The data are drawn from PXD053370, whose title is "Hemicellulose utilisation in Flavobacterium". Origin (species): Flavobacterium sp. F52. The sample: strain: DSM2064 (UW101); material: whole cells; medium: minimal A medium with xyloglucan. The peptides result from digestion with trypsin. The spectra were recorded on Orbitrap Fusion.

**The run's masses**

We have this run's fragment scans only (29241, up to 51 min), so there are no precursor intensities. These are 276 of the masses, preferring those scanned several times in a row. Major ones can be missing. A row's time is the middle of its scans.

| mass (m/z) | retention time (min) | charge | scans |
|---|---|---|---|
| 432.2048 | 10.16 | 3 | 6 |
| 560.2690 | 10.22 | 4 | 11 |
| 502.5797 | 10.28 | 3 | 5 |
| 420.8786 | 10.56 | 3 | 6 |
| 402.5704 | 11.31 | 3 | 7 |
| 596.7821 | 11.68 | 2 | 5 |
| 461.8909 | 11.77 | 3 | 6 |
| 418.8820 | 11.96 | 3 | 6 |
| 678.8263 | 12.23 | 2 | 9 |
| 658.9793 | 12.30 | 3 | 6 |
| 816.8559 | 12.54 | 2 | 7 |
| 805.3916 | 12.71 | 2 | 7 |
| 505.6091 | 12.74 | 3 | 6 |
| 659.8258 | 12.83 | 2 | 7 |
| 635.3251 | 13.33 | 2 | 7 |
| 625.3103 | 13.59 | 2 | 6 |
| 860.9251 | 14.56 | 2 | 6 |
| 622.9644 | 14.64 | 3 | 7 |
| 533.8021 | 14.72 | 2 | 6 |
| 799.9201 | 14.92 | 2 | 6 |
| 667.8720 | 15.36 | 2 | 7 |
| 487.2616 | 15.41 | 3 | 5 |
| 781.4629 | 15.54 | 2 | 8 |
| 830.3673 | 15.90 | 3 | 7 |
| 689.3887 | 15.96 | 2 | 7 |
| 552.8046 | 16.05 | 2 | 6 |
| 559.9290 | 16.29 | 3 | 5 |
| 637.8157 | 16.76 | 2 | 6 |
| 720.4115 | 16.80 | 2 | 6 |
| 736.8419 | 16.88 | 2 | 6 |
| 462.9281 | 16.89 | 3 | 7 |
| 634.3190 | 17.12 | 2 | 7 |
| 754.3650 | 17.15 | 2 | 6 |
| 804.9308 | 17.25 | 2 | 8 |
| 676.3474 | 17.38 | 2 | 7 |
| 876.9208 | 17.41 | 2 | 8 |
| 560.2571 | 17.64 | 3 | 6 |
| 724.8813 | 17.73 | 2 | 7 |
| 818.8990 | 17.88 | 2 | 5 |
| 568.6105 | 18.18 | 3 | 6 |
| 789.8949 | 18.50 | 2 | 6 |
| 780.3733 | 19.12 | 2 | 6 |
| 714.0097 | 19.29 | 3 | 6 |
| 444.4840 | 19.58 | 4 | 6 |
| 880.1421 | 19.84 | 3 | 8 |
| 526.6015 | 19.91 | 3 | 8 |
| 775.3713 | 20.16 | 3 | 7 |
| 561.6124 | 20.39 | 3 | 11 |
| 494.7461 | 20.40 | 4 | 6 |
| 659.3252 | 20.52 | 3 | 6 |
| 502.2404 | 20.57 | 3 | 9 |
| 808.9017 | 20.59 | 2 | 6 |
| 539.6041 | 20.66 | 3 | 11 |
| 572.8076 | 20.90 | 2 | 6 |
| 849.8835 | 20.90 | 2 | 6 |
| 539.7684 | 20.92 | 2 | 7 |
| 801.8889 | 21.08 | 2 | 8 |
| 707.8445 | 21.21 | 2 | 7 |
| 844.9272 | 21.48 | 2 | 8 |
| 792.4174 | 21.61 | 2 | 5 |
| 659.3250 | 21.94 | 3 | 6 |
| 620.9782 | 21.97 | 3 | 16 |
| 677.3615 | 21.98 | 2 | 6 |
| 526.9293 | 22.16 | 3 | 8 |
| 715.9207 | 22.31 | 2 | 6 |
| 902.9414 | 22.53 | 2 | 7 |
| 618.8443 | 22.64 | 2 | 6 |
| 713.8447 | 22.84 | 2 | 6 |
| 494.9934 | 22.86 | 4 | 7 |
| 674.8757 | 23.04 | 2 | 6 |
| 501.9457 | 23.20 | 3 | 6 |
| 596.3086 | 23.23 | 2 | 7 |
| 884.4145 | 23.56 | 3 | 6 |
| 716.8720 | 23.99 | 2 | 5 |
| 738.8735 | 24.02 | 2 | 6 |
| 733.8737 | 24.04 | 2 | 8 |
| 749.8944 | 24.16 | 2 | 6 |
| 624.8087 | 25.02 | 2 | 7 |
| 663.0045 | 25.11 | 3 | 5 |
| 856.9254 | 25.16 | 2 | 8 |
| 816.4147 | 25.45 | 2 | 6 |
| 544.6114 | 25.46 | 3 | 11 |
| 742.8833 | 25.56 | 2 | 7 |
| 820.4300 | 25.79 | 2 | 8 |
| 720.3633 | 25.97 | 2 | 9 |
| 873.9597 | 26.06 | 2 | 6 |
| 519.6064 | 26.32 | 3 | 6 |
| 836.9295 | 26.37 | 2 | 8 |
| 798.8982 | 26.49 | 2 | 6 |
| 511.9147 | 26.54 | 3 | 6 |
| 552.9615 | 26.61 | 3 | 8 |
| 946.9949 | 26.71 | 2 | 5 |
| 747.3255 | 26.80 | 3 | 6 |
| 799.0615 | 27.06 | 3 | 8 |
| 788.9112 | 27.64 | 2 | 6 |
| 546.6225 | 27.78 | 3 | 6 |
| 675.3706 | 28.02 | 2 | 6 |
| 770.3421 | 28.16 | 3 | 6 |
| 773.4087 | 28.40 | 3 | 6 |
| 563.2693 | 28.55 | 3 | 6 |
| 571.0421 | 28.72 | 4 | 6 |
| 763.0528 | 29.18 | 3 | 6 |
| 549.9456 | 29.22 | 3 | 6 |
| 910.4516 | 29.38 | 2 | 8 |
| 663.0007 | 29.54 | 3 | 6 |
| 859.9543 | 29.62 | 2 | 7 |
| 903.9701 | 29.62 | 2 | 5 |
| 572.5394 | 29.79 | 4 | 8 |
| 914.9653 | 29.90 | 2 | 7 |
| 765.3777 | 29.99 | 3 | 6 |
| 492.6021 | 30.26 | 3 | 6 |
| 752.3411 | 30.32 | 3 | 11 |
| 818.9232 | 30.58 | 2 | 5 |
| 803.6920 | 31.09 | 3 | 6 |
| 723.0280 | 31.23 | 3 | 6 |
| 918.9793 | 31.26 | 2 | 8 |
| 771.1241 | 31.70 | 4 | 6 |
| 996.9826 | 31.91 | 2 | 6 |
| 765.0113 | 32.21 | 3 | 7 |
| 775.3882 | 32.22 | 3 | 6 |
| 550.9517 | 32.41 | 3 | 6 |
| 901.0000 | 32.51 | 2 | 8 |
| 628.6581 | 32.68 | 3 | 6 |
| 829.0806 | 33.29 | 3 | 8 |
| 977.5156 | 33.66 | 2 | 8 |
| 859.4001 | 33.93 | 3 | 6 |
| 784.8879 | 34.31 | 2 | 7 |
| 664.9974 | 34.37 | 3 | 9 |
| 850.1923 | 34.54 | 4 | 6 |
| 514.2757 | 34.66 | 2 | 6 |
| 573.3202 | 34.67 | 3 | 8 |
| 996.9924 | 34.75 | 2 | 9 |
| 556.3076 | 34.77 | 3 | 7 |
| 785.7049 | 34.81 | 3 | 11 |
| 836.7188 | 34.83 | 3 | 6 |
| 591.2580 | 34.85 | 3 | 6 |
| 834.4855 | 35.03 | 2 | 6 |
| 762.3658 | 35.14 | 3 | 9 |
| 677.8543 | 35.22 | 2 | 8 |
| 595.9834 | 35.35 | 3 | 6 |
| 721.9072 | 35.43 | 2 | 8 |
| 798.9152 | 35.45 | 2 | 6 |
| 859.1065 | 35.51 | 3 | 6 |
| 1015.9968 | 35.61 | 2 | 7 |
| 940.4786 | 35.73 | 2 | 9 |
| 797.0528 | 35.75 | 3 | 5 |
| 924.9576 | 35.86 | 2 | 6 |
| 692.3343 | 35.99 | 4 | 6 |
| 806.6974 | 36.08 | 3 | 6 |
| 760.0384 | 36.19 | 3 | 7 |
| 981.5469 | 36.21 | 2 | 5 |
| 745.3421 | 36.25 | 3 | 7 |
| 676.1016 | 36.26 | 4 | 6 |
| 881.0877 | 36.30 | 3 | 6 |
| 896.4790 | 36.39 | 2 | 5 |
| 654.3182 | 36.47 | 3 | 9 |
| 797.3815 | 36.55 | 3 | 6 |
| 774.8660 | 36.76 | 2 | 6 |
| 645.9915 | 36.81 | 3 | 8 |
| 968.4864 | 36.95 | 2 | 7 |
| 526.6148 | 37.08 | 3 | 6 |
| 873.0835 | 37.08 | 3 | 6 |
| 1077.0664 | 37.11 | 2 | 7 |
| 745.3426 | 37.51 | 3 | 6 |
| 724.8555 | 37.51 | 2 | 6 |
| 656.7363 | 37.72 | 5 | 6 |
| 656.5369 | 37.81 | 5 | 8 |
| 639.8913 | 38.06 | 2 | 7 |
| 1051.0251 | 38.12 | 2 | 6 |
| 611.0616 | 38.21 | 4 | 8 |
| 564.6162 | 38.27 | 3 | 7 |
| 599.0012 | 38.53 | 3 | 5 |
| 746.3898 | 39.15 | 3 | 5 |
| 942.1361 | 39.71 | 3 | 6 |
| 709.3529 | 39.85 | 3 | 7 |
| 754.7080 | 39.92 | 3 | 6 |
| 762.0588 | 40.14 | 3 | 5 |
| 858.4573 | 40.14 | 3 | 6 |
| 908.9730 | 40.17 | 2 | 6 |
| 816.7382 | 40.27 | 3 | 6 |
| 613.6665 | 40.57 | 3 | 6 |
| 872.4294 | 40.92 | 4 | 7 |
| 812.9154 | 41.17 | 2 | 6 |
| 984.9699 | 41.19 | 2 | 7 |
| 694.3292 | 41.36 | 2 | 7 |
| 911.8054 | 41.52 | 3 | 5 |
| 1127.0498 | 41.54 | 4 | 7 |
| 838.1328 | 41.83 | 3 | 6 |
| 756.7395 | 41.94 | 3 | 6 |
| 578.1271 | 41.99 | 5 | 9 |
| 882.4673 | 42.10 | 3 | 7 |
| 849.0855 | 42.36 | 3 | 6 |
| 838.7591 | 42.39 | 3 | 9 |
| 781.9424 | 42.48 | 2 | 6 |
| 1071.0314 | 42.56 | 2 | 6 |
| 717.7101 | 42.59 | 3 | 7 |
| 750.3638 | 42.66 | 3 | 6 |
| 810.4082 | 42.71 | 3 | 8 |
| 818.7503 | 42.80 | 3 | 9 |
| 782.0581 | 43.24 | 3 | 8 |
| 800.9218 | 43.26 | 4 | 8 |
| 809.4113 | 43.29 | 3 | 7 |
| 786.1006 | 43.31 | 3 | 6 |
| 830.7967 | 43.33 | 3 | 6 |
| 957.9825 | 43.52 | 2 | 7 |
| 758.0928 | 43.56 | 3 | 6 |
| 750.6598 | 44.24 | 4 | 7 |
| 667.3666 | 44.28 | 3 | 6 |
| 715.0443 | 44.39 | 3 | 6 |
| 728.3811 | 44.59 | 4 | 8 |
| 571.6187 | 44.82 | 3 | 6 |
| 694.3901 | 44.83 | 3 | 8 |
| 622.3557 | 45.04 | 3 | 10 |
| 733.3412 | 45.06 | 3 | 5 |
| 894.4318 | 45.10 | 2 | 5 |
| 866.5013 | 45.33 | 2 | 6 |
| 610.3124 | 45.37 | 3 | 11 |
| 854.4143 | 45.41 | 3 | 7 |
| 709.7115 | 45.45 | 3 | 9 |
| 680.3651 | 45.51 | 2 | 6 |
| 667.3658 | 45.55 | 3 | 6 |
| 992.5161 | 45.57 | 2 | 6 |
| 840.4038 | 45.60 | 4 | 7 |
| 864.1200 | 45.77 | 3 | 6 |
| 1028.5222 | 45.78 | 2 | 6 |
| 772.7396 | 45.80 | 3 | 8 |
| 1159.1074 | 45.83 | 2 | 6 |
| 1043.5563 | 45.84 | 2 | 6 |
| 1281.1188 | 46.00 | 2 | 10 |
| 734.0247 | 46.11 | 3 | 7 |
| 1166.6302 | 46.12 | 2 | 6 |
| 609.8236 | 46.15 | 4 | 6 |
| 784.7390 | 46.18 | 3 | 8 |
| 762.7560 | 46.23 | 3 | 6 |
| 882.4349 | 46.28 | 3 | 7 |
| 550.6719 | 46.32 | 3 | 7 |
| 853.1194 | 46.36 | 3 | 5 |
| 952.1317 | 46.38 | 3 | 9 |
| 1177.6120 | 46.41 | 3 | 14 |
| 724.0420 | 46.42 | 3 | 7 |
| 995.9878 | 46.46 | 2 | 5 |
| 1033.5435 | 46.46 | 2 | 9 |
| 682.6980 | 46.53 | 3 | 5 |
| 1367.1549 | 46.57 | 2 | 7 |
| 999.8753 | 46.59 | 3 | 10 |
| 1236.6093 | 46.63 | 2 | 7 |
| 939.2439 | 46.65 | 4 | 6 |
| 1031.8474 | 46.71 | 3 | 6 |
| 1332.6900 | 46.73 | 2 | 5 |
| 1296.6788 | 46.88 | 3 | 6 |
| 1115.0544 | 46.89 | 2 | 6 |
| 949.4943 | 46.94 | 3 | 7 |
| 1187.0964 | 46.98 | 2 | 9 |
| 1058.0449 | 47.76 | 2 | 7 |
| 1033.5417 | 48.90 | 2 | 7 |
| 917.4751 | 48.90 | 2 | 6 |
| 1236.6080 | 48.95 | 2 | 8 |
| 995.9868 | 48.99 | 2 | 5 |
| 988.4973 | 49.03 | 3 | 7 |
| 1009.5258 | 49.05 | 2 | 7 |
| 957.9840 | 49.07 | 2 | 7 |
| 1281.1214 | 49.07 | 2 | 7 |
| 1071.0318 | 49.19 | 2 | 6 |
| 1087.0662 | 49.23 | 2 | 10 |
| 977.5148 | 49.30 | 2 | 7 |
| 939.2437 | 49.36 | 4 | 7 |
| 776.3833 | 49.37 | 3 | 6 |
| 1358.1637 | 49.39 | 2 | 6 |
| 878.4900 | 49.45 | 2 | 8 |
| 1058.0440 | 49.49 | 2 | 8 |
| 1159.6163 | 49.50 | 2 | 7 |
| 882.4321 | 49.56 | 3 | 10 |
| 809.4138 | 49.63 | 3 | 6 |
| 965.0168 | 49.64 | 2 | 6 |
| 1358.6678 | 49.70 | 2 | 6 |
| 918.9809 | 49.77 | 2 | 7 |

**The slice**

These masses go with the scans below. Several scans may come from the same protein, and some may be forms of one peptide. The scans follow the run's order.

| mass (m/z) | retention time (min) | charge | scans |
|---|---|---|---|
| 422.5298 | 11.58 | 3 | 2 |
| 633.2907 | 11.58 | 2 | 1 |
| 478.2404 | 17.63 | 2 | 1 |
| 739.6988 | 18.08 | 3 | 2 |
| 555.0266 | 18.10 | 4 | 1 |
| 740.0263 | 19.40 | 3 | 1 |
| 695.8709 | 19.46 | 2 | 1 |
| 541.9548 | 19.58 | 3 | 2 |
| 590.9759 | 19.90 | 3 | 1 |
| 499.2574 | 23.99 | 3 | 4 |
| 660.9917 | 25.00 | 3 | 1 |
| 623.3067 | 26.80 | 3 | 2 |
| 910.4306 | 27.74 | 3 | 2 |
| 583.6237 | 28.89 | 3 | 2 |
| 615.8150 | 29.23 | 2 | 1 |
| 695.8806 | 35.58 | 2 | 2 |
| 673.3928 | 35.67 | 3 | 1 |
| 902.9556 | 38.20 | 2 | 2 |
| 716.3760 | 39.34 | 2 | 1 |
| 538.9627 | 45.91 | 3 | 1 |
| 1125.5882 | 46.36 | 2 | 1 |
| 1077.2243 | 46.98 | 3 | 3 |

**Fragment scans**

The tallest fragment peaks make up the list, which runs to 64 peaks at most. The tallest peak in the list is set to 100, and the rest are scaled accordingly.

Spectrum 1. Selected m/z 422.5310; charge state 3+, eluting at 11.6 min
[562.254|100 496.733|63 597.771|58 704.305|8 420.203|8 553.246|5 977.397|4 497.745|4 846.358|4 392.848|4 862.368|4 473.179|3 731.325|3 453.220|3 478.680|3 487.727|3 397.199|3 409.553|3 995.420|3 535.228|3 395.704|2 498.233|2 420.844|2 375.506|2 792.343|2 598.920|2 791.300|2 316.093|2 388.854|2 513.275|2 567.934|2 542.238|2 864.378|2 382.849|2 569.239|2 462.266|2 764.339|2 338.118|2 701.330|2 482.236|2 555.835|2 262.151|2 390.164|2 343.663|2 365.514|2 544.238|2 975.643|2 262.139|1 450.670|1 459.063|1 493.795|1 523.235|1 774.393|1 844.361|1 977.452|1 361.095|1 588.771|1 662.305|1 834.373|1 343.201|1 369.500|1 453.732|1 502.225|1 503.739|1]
First choice: AAMSDRVDSADK
Certainty: secure
Assigned peaks:
mz,ion
262.139,y2
420.203,y4
535.228,y5
395.704,y7 2+
453.220,y8 2+
496.733,y9 2+
562.254,y10 2+
597.771,y11 2+
487.727,y9-H2O 2+
553.246,y10-H2O 2+
588.771,y11-H2O 2+

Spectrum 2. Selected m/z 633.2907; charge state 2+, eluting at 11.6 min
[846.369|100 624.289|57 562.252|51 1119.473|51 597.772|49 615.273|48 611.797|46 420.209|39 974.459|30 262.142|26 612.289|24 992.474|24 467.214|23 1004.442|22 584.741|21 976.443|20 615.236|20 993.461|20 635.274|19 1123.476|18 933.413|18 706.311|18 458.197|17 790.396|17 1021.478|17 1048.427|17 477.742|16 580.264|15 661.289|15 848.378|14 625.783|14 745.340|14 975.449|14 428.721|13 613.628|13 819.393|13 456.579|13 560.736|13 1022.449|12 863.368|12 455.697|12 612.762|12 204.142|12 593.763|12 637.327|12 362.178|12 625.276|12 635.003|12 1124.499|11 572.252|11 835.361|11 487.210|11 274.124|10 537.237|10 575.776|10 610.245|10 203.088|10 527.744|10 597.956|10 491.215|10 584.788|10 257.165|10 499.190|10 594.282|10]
Same neutral mass as scan 1, at another charge and at about the same time. Recurring here: that scan's y2, y4, y10 2+ and y11 2+.
First choice: AAMSDRVDSADK
Certainty: secure
Assigned peaks:
mz,ion
262.142,y2
420.209,y4
790.396,y7
992.474,y9
562.252,y10 2+
597.772,y11 2+
274.124,b3
846.369,b8
933.413,b9
467.214,b9 2+
1004.442,b10
1119.473,b11
974.459,y9-H2O
975.449,y9-NH3
458.197,b9-H2O 2+
624.289,p-H2O 2+

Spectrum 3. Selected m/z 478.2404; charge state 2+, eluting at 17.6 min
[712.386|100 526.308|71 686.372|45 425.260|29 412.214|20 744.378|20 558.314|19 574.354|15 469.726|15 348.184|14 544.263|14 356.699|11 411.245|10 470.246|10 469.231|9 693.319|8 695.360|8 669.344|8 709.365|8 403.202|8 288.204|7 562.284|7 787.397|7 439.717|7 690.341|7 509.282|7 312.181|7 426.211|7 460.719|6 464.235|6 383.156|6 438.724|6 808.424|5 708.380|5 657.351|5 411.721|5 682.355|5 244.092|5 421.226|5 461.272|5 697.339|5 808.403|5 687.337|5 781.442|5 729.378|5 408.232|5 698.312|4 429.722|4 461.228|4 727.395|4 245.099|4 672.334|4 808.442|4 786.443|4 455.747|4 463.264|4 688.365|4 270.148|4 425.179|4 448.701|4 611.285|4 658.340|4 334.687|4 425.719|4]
First choice: DQWTHLR
Certainty: probable
Assigned peaks:
mz,ion
288.204,y2
425.260,y3
526.308,y4
712.386,y5
356.699,y5 2+
244.092,b2
408.232,y3-NH3
509.282,y4-NH3
695.360,y5-NH3
348.184,y5-NH3 2+
411.721,y6-H2O 2+
412.214,y6-NH3 2+
469.231,p-H2O 2+
469.726,p-NH3 2+

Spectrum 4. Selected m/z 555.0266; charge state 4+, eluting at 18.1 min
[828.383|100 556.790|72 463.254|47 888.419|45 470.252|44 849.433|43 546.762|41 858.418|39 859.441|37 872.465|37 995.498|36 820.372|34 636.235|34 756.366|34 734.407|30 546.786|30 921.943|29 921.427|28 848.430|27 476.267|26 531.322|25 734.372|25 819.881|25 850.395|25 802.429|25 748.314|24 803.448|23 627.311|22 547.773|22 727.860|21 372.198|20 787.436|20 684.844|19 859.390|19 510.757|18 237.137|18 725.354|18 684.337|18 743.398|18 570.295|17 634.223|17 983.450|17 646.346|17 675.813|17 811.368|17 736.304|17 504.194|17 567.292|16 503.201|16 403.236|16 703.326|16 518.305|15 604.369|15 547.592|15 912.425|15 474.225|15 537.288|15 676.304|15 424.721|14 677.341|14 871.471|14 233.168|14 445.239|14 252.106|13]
First choice: IYVSVGSGSNNAEHGVDKEVR
Certainty: secure
Assigned peaks:
mz,ion
403.236,y3
531.322,y4
646.346,y5
802.429,y7
470.252,y8 2+
570.295,y10 2+
627.311,y11 2+
684.337,y12 2+
727.860,y13 2+
756.366,y14 2+
828.383,y16 2+
921.427,y18 2+
463.254,b4
675.813,y12-NH3 2+
819.881,y16-NH3 2+
912.425,y18-H2O 2+
445.239,b4-H2O
684.844,y12 2+ isotope
Likely interfering peptide: LFDEKTDIK/2 at m/z 554.80, with y4 476.267, b6 734.372, y7 848.430, y8 995.498

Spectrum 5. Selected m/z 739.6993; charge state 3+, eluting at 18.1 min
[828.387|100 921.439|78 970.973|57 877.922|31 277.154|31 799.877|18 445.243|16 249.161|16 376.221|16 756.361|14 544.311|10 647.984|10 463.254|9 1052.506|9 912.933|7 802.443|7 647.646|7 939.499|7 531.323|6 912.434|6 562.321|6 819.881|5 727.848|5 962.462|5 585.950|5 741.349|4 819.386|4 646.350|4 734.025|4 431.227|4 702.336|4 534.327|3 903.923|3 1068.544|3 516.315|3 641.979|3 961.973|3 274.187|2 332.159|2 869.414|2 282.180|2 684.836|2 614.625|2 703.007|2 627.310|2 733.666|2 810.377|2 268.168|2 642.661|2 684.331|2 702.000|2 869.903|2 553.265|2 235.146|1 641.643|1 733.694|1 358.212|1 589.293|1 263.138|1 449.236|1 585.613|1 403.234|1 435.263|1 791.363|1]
The same neutral mass as scan 4, in a different charge state and at about the same time. Recurring here: scan 4's y5, y7, y11 2+, y12 2+, y13 2+, y14 2+, y16 2+ and y18 2+.
First choice: IYVSVGSGSNNAEHGVDKEVR
Certainty: secure
Assigned peaks:
mz,ion
274.187,y2
403.234,y3
531.323,y4
646.350,y5
802.443,y7
939.499,y8
1068.544,y9
627.310,y11 2+
684.331,y12 2+
727.848,y13 2+
756.361,y14 2+
799.877,y15 2+
828.387,y16 2+
877.922,y17 2+
921.439,y18 2+
614.625,y18 3+
970.973,y19 2+
647.646,y19 3+
1052.506,y20 2+
702.000,y20 3+
277.154,b2
376.221,b3
463.254,b4
562.321,b5
791.363,y15-NH3 2+
819.386,y16-H2O 2+
819.881,y16-NH3 2+
869.414,y17-NH3 2+
912.434,y18-H2O 2+
912.933,y18-NH3 2+
961.973,y19-H2O 2+
962.462,y19-NH3 2+
358.212,b3-H2O
445.243,b4-H2O
544.311,b5-H2O
249.161,a2
534.327,a5
733.694,p-H2O 3+
734.025,p-NH3 3+
263.138,int YV
449.236,int YVSV
647.984,y19 3+ isotope
684.836,y12 2+ isotope
702.336,y20 3+ isotope

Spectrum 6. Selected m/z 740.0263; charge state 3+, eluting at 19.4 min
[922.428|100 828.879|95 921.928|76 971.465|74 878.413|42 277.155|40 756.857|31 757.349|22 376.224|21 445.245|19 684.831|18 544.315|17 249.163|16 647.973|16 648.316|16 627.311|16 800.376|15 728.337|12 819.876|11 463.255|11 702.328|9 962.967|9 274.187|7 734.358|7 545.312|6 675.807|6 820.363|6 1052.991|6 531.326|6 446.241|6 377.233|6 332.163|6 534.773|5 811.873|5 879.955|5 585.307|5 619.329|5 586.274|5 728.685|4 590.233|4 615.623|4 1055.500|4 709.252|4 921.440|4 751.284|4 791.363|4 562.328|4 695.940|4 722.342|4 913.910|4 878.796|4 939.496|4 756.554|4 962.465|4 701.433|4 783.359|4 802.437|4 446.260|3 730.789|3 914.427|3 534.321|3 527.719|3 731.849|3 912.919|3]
Compared with scan 4, this peptide measures about 0.98 Da heavier. Recurring here: that scan's b4, y4, y7 and y11 2+. Shifted by that mass, divided by the ion's charge: that scan's y12 2+ to 684.831, y13 2+ to 728.337, y14 2+ to 756.857, y16 2+ to 828.879, y18 2+ to 921.928.
First choice: IYVSVGSGSN(deam)NAEHGVDKEVR
Certainty: probable
Assigned peaks:
mz,ion
274.187,y2
531.326,y4
802.437,y7
939.496,y8
534.773,y9 2+
627.311,y11 2+
684.831,y12 2+
728.337,y13 2+
756.857,y14 2+
800.376,y15 2+
828.879,y16 2+
878.413,y17 2+
921.928,y18 2+
971.465,y19 2+
1052.991,y20 2+
277.155,b2
376.224,b3
463.255,b4
562.328,b5
791.363,y15-H2O 2+
819.876,y16-H2O 2+
820.363,y16-NH3 2+
912.919,y18-H2O 2+
962.465,y19-H2O 2+
962.967,y19-NH3 2+
445.245,b4-H2O
544.315,b5-H2O
249.163,a2
734.358,p-NH3 3+
922.428,y18 2+ isotope

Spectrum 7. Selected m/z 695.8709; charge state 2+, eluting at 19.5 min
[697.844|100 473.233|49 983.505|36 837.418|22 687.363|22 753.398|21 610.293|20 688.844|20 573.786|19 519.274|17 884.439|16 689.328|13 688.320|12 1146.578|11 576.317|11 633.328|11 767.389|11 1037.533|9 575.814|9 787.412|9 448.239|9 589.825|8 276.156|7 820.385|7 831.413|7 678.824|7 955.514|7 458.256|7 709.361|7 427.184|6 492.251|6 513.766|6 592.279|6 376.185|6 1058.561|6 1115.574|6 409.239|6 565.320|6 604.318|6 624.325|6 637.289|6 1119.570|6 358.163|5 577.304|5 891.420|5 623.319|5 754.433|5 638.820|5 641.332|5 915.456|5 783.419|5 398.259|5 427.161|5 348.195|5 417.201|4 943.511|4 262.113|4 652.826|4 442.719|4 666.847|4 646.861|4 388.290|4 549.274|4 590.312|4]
First choice: GYLNRPELTAEK
Certainty: probable
Assigned peaks:
mz,ion
276.156,y2
448.239,y4
787.412,y7
604.318,b5
943.511,b8
1115.574,b10
577.304,y10-NH3 2+
513.766,b9-H2O 2+
687.363,p-NH3 2+

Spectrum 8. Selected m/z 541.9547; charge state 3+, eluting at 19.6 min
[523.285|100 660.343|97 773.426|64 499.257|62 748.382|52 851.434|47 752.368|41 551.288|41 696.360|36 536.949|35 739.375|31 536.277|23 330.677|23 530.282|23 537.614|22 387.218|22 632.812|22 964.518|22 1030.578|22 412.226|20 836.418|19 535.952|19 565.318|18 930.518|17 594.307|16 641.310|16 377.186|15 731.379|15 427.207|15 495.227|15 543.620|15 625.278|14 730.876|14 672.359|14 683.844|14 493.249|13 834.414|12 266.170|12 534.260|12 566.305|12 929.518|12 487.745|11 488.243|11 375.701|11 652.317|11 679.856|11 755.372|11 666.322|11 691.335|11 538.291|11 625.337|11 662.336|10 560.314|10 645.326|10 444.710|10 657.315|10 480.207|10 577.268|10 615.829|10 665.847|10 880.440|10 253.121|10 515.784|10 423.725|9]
First choice: KHNDVTGVIHFAASK
Certainty: secure
Protein: UDP-glucose 4-epimerase (galE_1, A0AAC9CZP0, Flavobacterium anhuiense)
Assigned peaks:
mz,ion
523.285,y5
660.343,y6
330.677,y6 2+
773.426,y7
387.218,y7 2+
929.518,y9
1030.578,y10
515.784,y10 2+
565.318,y11 2+
679.856,y13 2+
748.382,y14 2+
499.257,y14 3+
495.227,b4
594.307,b5
752.368,b7
851.434,b8
964.518,b9
551.288,b10 2+
739.375,b14 2+
577.268,b5-NH3
834.414,b8-NH3
615.829,b11-H2O 2+
730.876,b14-NH3 2+
566.305,a5
535.952,p-H2O 3+
536.277,p-NH3 3+
427.207,int HFAA
731.379,b14-NH3 2+ isotope

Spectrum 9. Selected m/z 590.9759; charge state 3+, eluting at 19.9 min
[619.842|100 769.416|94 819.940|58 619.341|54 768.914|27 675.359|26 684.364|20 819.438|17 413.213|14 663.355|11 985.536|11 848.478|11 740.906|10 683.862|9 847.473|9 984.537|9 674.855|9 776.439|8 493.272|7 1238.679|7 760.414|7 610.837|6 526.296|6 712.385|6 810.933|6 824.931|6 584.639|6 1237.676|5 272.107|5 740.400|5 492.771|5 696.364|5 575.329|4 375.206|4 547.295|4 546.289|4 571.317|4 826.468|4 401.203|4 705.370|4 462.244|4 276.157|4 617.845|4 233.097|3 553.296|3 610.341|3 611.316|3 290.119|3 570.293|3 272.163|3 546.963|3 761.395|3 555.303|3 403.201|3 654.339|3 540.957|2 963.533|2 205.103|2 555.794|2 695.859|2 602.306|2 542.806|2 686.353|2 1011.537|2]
First choice: no reliable match
Several fragments fit a peptide of similar m/z: MTGLEPGVHAIHIHEK/3 at m/z 590.31, with b2 233.097, y2 276.157, b3 290.119, b4 403.201, y3 413.213, y4 526.296, y5 663.355, y6 776.439, y7 847.473, y8 984.537, y11 1237.676

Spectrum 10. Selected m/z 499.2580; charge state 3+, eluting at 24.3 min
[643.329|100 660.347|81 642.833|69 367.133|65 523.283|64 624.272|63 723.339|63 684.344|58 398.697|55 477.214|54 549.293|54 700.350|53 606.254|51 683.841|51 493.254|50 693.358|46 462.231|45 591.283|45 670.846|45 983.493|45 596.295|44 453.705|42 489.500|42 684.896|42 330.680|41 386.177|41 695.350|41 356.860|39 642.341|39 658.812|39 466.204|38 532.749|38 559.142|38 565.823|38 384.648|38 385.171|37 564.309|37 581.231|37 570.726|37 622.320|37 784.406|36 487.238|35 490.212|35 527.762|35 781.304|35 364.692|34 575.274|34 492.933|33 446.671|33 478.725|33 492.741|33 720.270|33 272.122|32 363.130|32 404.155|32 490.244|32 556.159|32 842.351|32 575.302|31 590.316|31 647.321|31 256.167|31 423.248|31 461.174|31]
Compared with scan 8, the neutral mass is about 128.09 Da lighter. Shared peaks include scan 8's y5, y6 and y6 2+. Shifted by that mass, divided by the ion's charge: scan 8's b4 to 367.133 (b3 here), b7 to 624.272 (b6 here), b8 to 723.339 (b7 here), b10 2+ to 487.238 (b9 2+ here).
First choice: HNDVTGVIHFAASK
Certainty: secure
Protein: UDP-glucose 4-epimerase (galE_1, A0AAC9CZP0, Flavobacterium anhuiense)
Assigned peaks:
mz,ion
523.283,y5
660.347,y6
330.680,y6 2+
367.133,b3
466.204,b4
624.272,b6
723.339,b7
487.238,b9 2+
596.295,b11 2+
642.341,y6-H2O
643.329,y6-NH3
670.846,y13-H2O 2+
606.254,b6-H2O
478.725,b9-NH3 2+
493.254,p-H2O 3+

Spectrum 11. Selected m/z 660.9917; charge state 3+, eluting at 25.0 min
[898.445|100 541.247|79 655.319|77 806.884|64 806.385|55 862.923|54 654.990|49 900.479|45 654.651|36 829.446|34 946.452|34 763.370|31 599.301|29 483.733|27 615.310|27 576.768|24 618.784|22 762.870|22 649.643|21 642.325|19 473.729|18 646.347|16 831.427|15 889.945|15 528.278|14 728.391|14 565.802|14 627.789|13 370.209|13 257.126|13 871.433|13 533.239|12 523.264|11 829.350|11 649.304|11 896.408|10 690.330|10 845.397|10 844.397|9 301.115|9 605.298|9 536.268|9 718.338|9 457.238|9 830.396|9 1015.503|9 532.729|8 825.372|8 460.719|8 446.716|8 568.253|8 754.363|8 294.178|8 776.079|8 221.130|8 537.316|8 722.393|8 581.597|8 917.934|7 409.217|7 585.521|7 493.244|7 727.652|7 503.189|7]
First choice: GQAISHKEDN(deam)ATLSAYFK
Certainty: secure
Protein: Uncharacterized protein (NU08_3981, A0A444VUC4, Flavobacterium anhuiense)
Assigned peaks:
mz,ion
294.178,y2
528.278,y4
615.310,y5
728.391,y6
829.446,y7
900.479,y8
1015.503,y9
806.385,y14 2+
862.923,y15 2+
898.445,y16 2+
599.301,y16 3+
257.126,b3
370.209,b4
457.238,b5
722.393,b7
483.733,b9 2+
541.247,b10 2+
576.768,b11 2+
762.870,b15 2+
844.397,b16 2+
917.934,b17 2+
889.945,y16-NH3 2+
532.729,b10-NH3 2+
568.253,b11-NH3 2+
618.784,b12-NH3 2+
718.338,b14-H2O 2+
754.363,b15-NH3 2+
654.990,p-H2O 3+
655.319,p-NH3 3+
409.217,int AISH
763.370,b15 2+ isotope
806.884,y14 2+ isotope

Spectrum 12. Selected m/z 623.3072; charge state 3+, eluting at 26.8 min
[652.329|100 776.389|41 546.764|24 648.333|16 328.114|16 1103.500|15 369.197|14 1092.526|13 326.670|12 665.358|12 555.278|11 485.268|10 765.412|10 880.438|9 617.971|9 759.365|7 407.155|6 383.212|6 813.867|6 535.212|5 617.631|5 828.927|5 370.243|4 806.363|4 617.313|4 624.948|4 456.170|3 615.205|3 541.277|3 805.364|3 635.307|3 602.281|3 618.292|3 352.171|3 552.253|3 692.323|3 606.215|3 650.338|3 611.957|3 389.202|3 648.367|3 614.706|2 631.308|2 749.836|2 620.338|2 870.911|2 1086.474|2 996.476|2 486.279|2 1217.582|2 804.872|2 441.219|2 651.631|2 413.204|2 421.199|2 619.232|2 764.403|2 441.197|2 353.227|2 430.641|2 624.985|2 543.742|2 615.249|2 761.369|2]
First choice: KIQDYQPDDLPWHGR
Certainty: secure
Assigned peaks:
mz,ion
369.197,y3
555.278,y4
652.329,y5
326.670,y5 2+
765.412,y6
383.212,y6 2+
880.438,y7
1092.526,y9
546.764,y9 2+
692.323,y11 2+
749.836,y12 2+
813.867,y13 2+
370.243,b3
485.268,b4
648.333,b5
776.389,b6
1103.500,b9
552.253,b9 2+
352.171,y3-NH3
635.307,y5-NH3
602.281,y10-NH3 2+
631.308,b5-NH3
759.365,b6-NH3
1086.474,b9-NH3
543.742,b9-NH3 2+
620.338,a5
617.631,p-NH3 3+
328.114,int PDD
407.155,int QDY
421.199,int PWH
441.197,int PDDL
456.170,int QPDD
535.212,int QDYQ
617.971,p-NH3 3+ isotope

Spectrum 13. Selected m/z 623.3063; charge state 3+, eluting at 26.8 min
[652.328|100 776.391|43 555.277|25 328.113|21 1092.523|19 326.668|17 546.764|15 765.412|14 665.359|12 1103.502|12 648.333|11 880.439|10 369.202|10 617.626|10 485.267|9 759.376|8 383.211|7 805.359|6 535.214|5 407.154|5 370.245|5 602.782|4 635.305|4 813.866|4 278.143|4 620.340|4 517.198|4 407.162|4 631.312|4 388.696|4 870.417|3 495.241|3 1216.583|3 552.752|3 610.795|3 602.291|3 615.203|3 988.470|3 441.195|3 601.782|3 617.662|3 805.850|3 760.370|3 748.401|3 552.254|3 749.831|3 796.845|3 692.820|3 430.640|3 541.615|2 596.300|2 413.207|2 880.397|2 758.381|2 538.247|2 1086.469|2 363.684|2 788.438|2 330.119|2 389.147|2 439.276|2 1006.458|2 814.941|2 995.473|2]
The same precursor as scan 12 and at about the same time. Shared peaks include scan 12's y5 2+, y6, y6 2+, y7, y9, y9 2+, y12 2+ and y13 2+.
First choice: KIQDYQPDDLPWHGR
Certainty: secure
Assigned peaks:
mz,ion
369.202,y3
555.277,y4
278.143,y4 2+
652.328,y5
326.668,y5 2+
765.412,y6
383.211,y6 2+
880.439,y7
995.473,y8
1092.523,y9
546.764,y9 2+
610.795,y10 2+
749.831,y12 2+
813.866,y13 2+
870.417,y14 2+
370.245,b3
485.267,b4
648.333,b5
776.391,b6
388.696,b6 2+
988.470,b8
1103.502,b9
552.254,b9 2+
1216.583,b10
538.247,y4-NH3
635.305,y5-NH3
601.782,y10-H2O 2+
805.359,y13-NH3 2+
631.312,b5-NH3
758.381,b6-H2O
1086.469,b9-NH3
620.340,a5
748.401,a6
617.626,p-NH3 3+
328.113,int PDD
407.154,int QDY
441.195,int PDDL
535.214,int QDYQ
552.752,b9 2+ isotope

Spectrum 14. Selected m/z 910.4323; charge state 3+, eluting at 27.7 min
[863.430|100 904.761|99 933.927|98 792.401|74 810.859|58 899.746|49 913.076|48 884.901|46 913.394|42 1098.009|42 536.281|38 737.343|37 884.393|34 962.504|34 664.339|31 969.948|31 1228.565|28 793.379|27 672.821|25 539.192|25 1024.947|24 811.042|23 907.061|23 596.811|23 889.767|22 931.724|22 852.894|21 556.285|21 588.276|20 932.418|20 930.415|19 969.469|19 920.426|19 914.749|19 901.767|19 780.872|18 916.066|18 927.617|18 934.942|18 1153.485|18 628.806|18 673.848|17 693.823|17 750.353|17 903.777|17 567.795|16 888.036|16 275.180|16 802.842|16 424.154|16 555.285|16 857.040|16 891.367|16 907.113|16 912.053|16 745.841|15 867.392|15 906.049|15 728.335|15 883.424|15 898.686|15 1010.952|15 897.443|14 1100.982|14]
First choice: FIETPKQDEAANEM(ox)FVAQQNFQK
Certainty: probable
Assigned peaks:
mz,ion
536.281,y4
664.339,y5
792.401,y6
863.430,y7
962.504,y8
555.285,y9 2+
628.806,y10 2+
750.353,y12 2+
672.821,b12 2+
737.343,b13 2+
810.859,b14 2+
884.393,b15 2+
933.927,b16 2+
596.811,y10-CH4SO 2+
728.335,b13-H2O 2+
904.761,p-NH3 3+
424.154,int EM(ox)F
884.901,b15 2+ isotope

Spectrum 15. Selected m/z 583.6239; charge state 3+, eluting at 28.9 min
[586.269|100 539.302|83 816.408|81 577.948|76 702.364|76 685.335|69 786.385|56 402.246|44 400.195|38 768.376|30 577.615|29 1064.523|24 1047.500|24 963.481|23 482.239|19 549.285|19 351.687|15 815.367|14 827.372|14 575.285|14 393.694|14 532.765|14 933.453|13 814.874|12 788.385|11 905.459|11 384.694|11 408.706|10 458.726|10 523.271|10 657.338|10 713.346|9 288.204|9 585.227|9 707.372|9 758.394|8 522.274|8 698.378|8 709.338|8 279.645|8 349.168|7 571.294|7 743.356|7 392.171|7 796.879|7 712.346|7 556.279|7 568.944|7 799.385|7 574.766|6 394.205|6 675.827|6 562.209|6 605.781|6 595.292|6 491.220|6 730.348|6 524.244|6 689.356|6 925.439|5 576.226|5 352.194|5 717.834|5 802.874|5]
First choice: RQDWVTFNYHNLR
Certainty: secure
Assigned peaks:
mz,ion
288.204,y2
402.246,y3
539.302,y4
702.364,y5
351.687,y5 2+
816.408,y6
408.706,y6 2+
963.481,y7
482.239,y7 2+
1064.523,y8
532.765,y8 2+
796.879,y12 2+
400.195,b3
586.269,b4
685.335,b5
786.385,b6
393.694,b6 2+
933.453,b7
1047.500,b8
524.244,b8 2+
605.781,b9 2+
522.274,y4-NH3
799.385,y6-NH3
768.376,b6-H2O
384.694,b6-H2O 2+
758.394,a6
905.459,a7
577.615,p-H2O 3+
577.948,p-NH3 3+

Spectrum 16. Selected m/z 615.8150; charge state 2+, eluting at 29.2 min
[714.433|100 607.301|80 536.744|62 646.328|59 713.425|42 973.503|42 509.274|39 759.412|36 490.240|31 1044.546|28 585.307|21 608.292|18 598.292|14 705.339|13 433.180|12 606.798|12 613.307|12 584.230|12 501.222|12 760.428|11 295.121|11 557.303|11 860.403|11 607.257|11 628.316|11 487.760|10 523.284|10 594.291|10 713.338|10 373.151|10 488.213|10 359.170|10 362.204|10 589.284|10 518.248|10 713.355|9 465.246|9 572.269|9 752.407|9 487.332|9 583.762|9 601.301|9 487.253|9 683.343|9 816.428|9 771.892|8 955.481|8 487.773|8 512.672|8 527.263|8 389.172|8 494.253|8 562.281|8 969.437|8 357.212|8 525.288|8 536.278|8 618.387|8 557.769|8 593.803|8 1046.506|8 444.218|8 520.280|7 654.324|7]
First choice: WADVIHFTNK
Certainty: secure
Protein: peptide-methionine (R)-S-oxide reductase (msrB_1, A0AAC9CYC5, Flavobacterium anhuiense)
Assigned peaks:
mz,ion
362.204,y3
509.274,y4
646.328,y5
759.412,y6
973.503,y8
487.253,y8 2+
1044.546,y9
373.151,b3
585.307,b5
628.316,y5-H2O
955.481,y8-H2O
607.301,p-NH3 2+
465.246,int DVIH

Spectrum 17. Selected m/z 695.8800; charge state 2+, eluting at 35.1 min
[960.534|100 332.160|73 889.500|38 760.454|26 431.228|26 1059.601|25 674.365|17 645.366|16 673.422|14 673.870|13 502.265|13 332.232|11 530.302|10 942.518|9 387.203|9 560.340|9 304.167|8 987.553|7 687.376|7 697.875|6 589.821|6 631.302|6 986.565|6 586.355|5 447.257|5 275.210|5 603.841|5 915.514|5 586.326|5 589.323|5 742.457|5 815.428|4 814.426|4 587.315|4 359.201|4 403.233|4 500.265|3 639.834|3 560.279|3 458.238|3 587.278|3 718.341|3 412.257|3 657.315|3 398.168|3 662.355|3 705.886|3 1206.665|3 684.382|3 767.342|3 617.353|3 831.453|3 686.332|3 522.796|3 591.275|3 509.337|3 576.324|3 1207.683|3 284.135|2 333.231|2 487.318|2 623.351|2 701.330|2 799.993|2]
First choice: (+26)-TGFVAESLIDGKK
Certainty: uncertain
Could also be: (+26)-TGFVAESLLDGKK (uncertain)
These differ only by I and L, which have the same mass.
Protein: Uncharacterized protein (NU08_3981, A0A444VUC4, Flavobacterium anhuiense)
Assigned peaks for the leading candidate:
mz,ion
275.210,y2
332.232,y3
447.257,y4
560.340,y5
673.422,y6
760.454,y7
889.500,y8
960.534,y9
1059.601,y10
530.302,y10 2+
1206.665,y11
603.841,y11 2+
332.160,b3
431.228,b4
502.265,b5
631.302,b6
718.341,b7
942.518,y9-H2O
623.351,y12-H2O 2+
304.167,a3
403.233,a4
687.376,p-NH3 2+

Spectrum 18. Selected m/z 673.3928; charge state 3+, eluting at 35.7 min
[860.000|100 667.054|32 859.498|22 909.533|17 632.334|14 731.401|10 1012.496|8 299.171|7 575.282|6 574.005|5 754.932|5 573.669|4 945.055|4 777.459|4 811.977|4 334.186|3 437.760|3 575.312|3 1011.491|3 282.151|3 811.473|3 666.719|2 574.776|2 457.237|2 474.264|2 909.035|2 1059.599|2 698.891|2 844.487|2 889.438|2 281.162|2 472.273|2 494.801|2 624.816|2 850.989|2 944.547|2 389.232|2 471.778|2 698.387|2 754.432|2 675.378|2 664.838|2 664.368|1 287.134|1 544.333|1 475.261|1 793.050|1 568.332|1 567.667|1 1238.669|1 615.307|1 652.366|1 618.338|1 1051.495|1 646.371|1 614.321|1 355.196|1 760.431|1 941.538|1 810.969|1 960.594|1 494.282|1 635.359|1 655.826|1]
First choice: no peptide assigned
Several fragments fit a peptide of similar m/z: QAVPLIRPEAPIVGTGLER/3 at m/z 672.72, with b3 299.171, y4 474.264, y5 575.312, y6 632.334, y7 731.401, y8 844.487, y9 941.538, y12 1238.669

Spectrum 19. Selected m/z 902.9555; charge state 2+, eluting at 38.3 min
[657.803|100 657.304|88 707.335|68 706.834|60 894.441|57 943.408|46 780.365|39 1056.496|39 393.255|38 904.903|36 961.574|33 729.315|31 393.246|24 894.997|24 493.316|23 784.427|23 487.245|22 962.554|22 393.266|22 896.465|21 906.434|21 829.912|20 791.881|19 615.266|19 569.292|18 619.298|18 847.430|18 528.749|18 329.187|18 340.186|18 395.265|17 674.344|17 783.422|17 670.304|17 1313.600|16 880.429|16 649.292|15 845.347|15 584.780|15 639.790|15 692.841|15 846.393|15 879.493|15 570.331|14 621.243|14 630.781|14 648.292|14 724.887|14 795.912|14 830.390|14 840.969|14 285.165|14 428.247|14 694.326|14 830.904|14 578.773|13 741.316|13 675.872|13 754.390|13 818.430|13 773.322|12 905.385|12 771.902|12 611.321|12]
First choice: NREEAEDVLQEVFVK
Certainty: secure
Assigned peaks:
mz,ion
393.246,y3
961.574,y8
729.315,b6
943.408,b8
1056.496,b9
528.749,b9 2+
1313.600,b11
657.304,b11 2+
706.834,b12 2+
780.365,b13 2+
829.912,b14 2+
648.292,b11-H2O 2+
894.441,p-NH3 2+
657.803,b11 2+ isotope
707.335,b12 2+ isotope

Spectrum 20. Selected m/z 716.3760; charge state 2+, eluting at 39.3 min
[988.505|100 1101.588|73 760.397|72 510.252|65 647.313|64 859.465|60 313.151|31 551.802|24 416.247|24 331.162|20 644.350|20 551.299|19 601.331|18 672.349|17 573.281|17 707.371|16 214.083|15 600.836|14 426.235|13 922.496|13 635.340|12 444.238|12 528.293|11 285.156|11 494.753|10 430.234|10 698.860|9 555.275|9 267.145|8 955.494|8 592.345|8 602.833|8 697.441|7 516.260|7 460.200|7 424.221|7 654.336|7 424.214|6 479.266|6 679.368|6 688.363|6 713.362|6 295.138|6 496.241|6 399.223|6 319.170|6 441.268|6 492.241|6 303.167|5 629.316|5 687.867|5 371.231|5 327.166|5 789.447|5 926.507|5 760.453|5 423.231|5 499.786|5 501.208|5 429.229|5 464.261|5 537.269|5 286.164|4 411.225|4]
First choice: GSSVLEVIHSFEK
Certainty: secure
Protein: UDP-glucose 4-epimerase (galE_1, A0AAC9CZP0, Flavobacterium anhuiense)
Assigned peaks:
mz,ion
423.231,y3
510.252,y4
647.313,y5
760.397,y6
859.465,y7
430.234,y7 2+
988.505,y8
494.753,y8 2+
1101.588,y9
551.299,y9 2+
600.836,y10 2+
644.350,y11 2+
687.867,y12 2+
331.162,b4
444.238,b5
573.281,b6
672.349,b7
922.496,b9
492.241,y4-H2O
629.316,y5-H2O
635.340,y11-H2O 2+
214.083,b3-H2O
313.151,b4-H2O
426.235,b5-H2O
555.275,b6-H2O
654.336,b7-H2O
303.167,a4
416.247,a5
707.371,p-H2O 2+
441.268,int VLEV
501.208,int HSFE
551.802,y9 2+ isotope
688.363,y12 2+ isotope

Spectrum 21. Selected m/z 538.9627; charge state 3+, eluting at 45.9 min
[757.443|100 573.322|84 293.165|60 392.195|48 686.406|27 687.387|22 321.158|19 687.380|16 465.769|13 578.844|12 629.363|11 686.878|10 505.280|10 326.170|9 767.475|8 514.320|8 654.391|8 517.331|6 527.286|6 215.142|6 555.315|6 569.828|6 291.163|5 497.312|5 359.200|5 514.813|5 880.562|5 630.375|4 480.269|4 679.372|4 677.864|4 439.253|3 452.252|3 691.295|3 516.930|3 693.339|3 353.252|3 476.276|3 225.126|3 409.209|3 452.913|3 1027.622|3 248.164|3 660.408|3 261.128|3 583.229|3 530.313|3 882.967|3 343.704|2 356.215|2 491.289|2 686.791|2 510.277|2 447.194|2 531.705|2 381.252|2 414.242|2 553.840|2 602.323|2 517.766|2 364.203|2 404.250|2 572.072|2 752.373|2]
First choice: EIDTEFILHLLSGK
Certainty: secure
Assigned peaks:
mz,ion
291.163,y3
404.250,y4
517.331,y5
654.391,y6
767.475,y7
880.562,y8
1027.622,y9
514.320,y9 2+
578.844,y10 2+
629.363,y11 2+
686.878,y12 2+
569.828,y10-H2O 2+
677.864,y12-H2O 2+
225.126,b2-H2O
215.142,a2
687.380,y12 2+ isotope

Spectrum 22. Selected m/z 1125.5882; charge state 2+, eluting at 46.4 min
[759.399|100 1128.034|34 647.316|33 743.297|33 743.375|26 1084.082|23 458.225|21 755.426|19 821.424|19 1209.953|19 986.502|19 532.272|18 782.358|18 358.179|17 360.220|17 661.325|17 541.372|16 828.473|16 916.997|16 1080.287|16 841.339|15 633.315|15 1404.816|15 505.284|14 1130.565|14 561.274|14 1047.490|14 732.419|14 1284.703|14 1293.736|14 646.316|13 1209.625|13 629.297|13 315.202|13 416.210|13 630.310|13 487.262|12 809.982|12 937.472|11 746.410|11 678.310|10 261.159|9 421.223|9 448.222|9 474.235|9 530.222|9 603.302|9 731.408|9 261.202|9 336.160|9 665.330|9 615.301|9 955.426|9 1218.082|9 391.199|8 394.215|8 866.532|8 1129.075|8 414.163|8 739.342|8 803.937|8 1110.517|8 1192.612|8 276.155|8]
First choice: GVDFINIPTTLLSM(ox)VDASVGGK
Certainty: probable
Protein: 3-dehydroquinate synthase (NU08_2283, A0A444VYN5, Flavobacterium anhuiense)
Assigned peaks:
mz,ion
261.159,y3
360.220,y4
633.315,y7
1192.612,y12
532.272,b5
646.316,b6
759.399,b7
1284.703,b12
615.301,y7-H2O
629.297,b6-NH3
731.408,a7

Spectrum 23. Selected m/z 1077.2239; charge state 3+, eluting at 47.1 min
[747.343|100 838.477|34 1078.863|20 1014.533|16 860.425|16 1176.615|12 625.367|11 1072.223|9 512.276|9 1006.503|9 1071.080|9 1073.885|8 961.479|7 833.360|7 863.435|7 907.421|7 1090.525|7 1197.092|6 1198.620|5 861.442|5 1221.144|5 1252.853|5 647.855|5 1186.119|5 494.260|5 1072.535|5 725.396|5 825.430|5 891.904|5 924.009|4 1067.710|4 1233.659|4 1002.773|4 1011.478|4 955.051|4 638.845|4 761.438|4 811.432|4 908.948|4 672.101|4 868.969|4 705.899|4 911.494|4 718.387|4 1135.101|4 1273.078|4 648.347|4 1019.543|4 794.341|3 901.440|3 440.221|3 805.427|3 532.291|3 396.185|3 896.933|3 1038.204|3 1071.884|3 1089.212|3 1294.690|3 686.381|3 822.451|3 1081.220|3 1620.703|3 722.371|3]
First choice: NQIGVINVPQMVLIDTQYLETLPQSEMR
Certainty: probable
Protein: 3-dehydroquinate synthase (NU08_2283, A0A444VYN5, Flavobacterium anhuiense)
Assigned peaks:
mz,ion
747.343,y6
860.425,y7
961.479,y8
1090.525,y9
512.276,b5
625.367,b6
838.477,b8
396.185,b4-NH3
722.371,b7-NH3
1176.615,b11-H2O

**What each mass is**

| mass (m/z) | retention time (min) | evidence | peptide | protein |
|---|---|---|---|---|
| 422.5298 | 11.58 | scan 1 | AAMSDRVDSADK | - |
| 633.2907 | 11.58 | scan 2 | AAMSDRVDSADK | - |
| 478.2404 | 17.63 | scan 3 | DQWTHLR | - |
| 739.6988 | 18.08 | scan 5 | IYVSVGSGSNNAEHGVDKEVR | - |
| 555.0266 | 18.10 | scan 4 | IYVSVGSGSNNAEHGVDKEVR | - |
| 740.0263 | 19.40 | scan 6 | IYVSVGSGSN(deam)NAEHGVDKEVR | - |
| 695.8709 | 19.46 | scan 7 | GYLNRPELTAEK | - |
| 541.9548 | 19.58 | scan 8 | KHNDVTGVIHFAASK | UDP-glucose 4-epimerase (A0AAC9CZP0) |
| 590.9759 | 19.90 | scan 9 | no label | - |
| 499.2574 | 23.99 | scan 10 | HNDVTGVIHFAASK | UDP-glucose 4-epimerase (A0AAC9CZP0) |
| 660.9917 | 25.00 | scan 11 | GQAISHKEDN(deam)ATLSAYFK | Uncharacterized protein (A0A444VUC4) |
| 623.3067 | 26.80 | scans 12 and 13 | KIQDYQPDDLPWHGR | - |
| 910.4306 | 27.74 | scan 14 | FIETPKQDEAANEM(ox)FVAQQNFQK | - |
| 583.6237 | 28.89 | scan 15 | RQDWVTFNYHNLR | - |
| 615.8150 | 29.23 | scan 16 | WADVIHFTNK | peptide-methionine (R)-S-oxide reductase (A0AAC9CYC5) |
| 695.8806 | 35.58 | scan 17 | (+26)-TGFVAESLIDGKK (I or L uncertain) | Uncharacterized protein (A0A444VUC4) |
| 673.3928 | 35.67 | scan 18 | no label | - |
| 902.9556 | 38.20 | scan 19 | NREEAEDVLQEVFVK | - |
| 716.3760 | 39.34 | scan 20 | GSSVLEVIHSFEK | UDP-glucose 4-epimerase (A0AAC9CZP0) |
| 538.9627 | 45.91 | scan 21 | EIDTEFILHLLSGK | - |
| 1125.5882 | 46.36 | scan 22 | GVDFINIPTTLLSM(ox)VDASVGGK | 3-dehydroquinate synthase (A0A444VYN5) |
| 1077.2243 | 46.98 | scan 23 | NQIGVINVPQMVLIDTQYLETLPQSEMR | 3-dehydroquinate synthase (A0A444VYN5) |

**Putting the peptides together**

- Scans 8, 10 and 20: 3 peptides of UDP-glucose 4-epimerase (galE_1, A0AAC9CZP0, Flavobacterium anhuiense). These scans cover residues 71-85 and 269-281 of its 338 residues.
- Scans 11 and 17: 2 peptides of Uncharacterized protein (NU08_3981, A0A444VUC4, Flavobacterium anhuiense). These scans cover residues 24-36 and 76-93 of its 161 residues.
- Scans 22 and 23: 2 peptides of 3-dehydroquinate synthase (NU08_2283, A0A444VYN5, Flavobacterium anhuiense). These scans cover residues 116-137 and 147-174 of its 355 residues.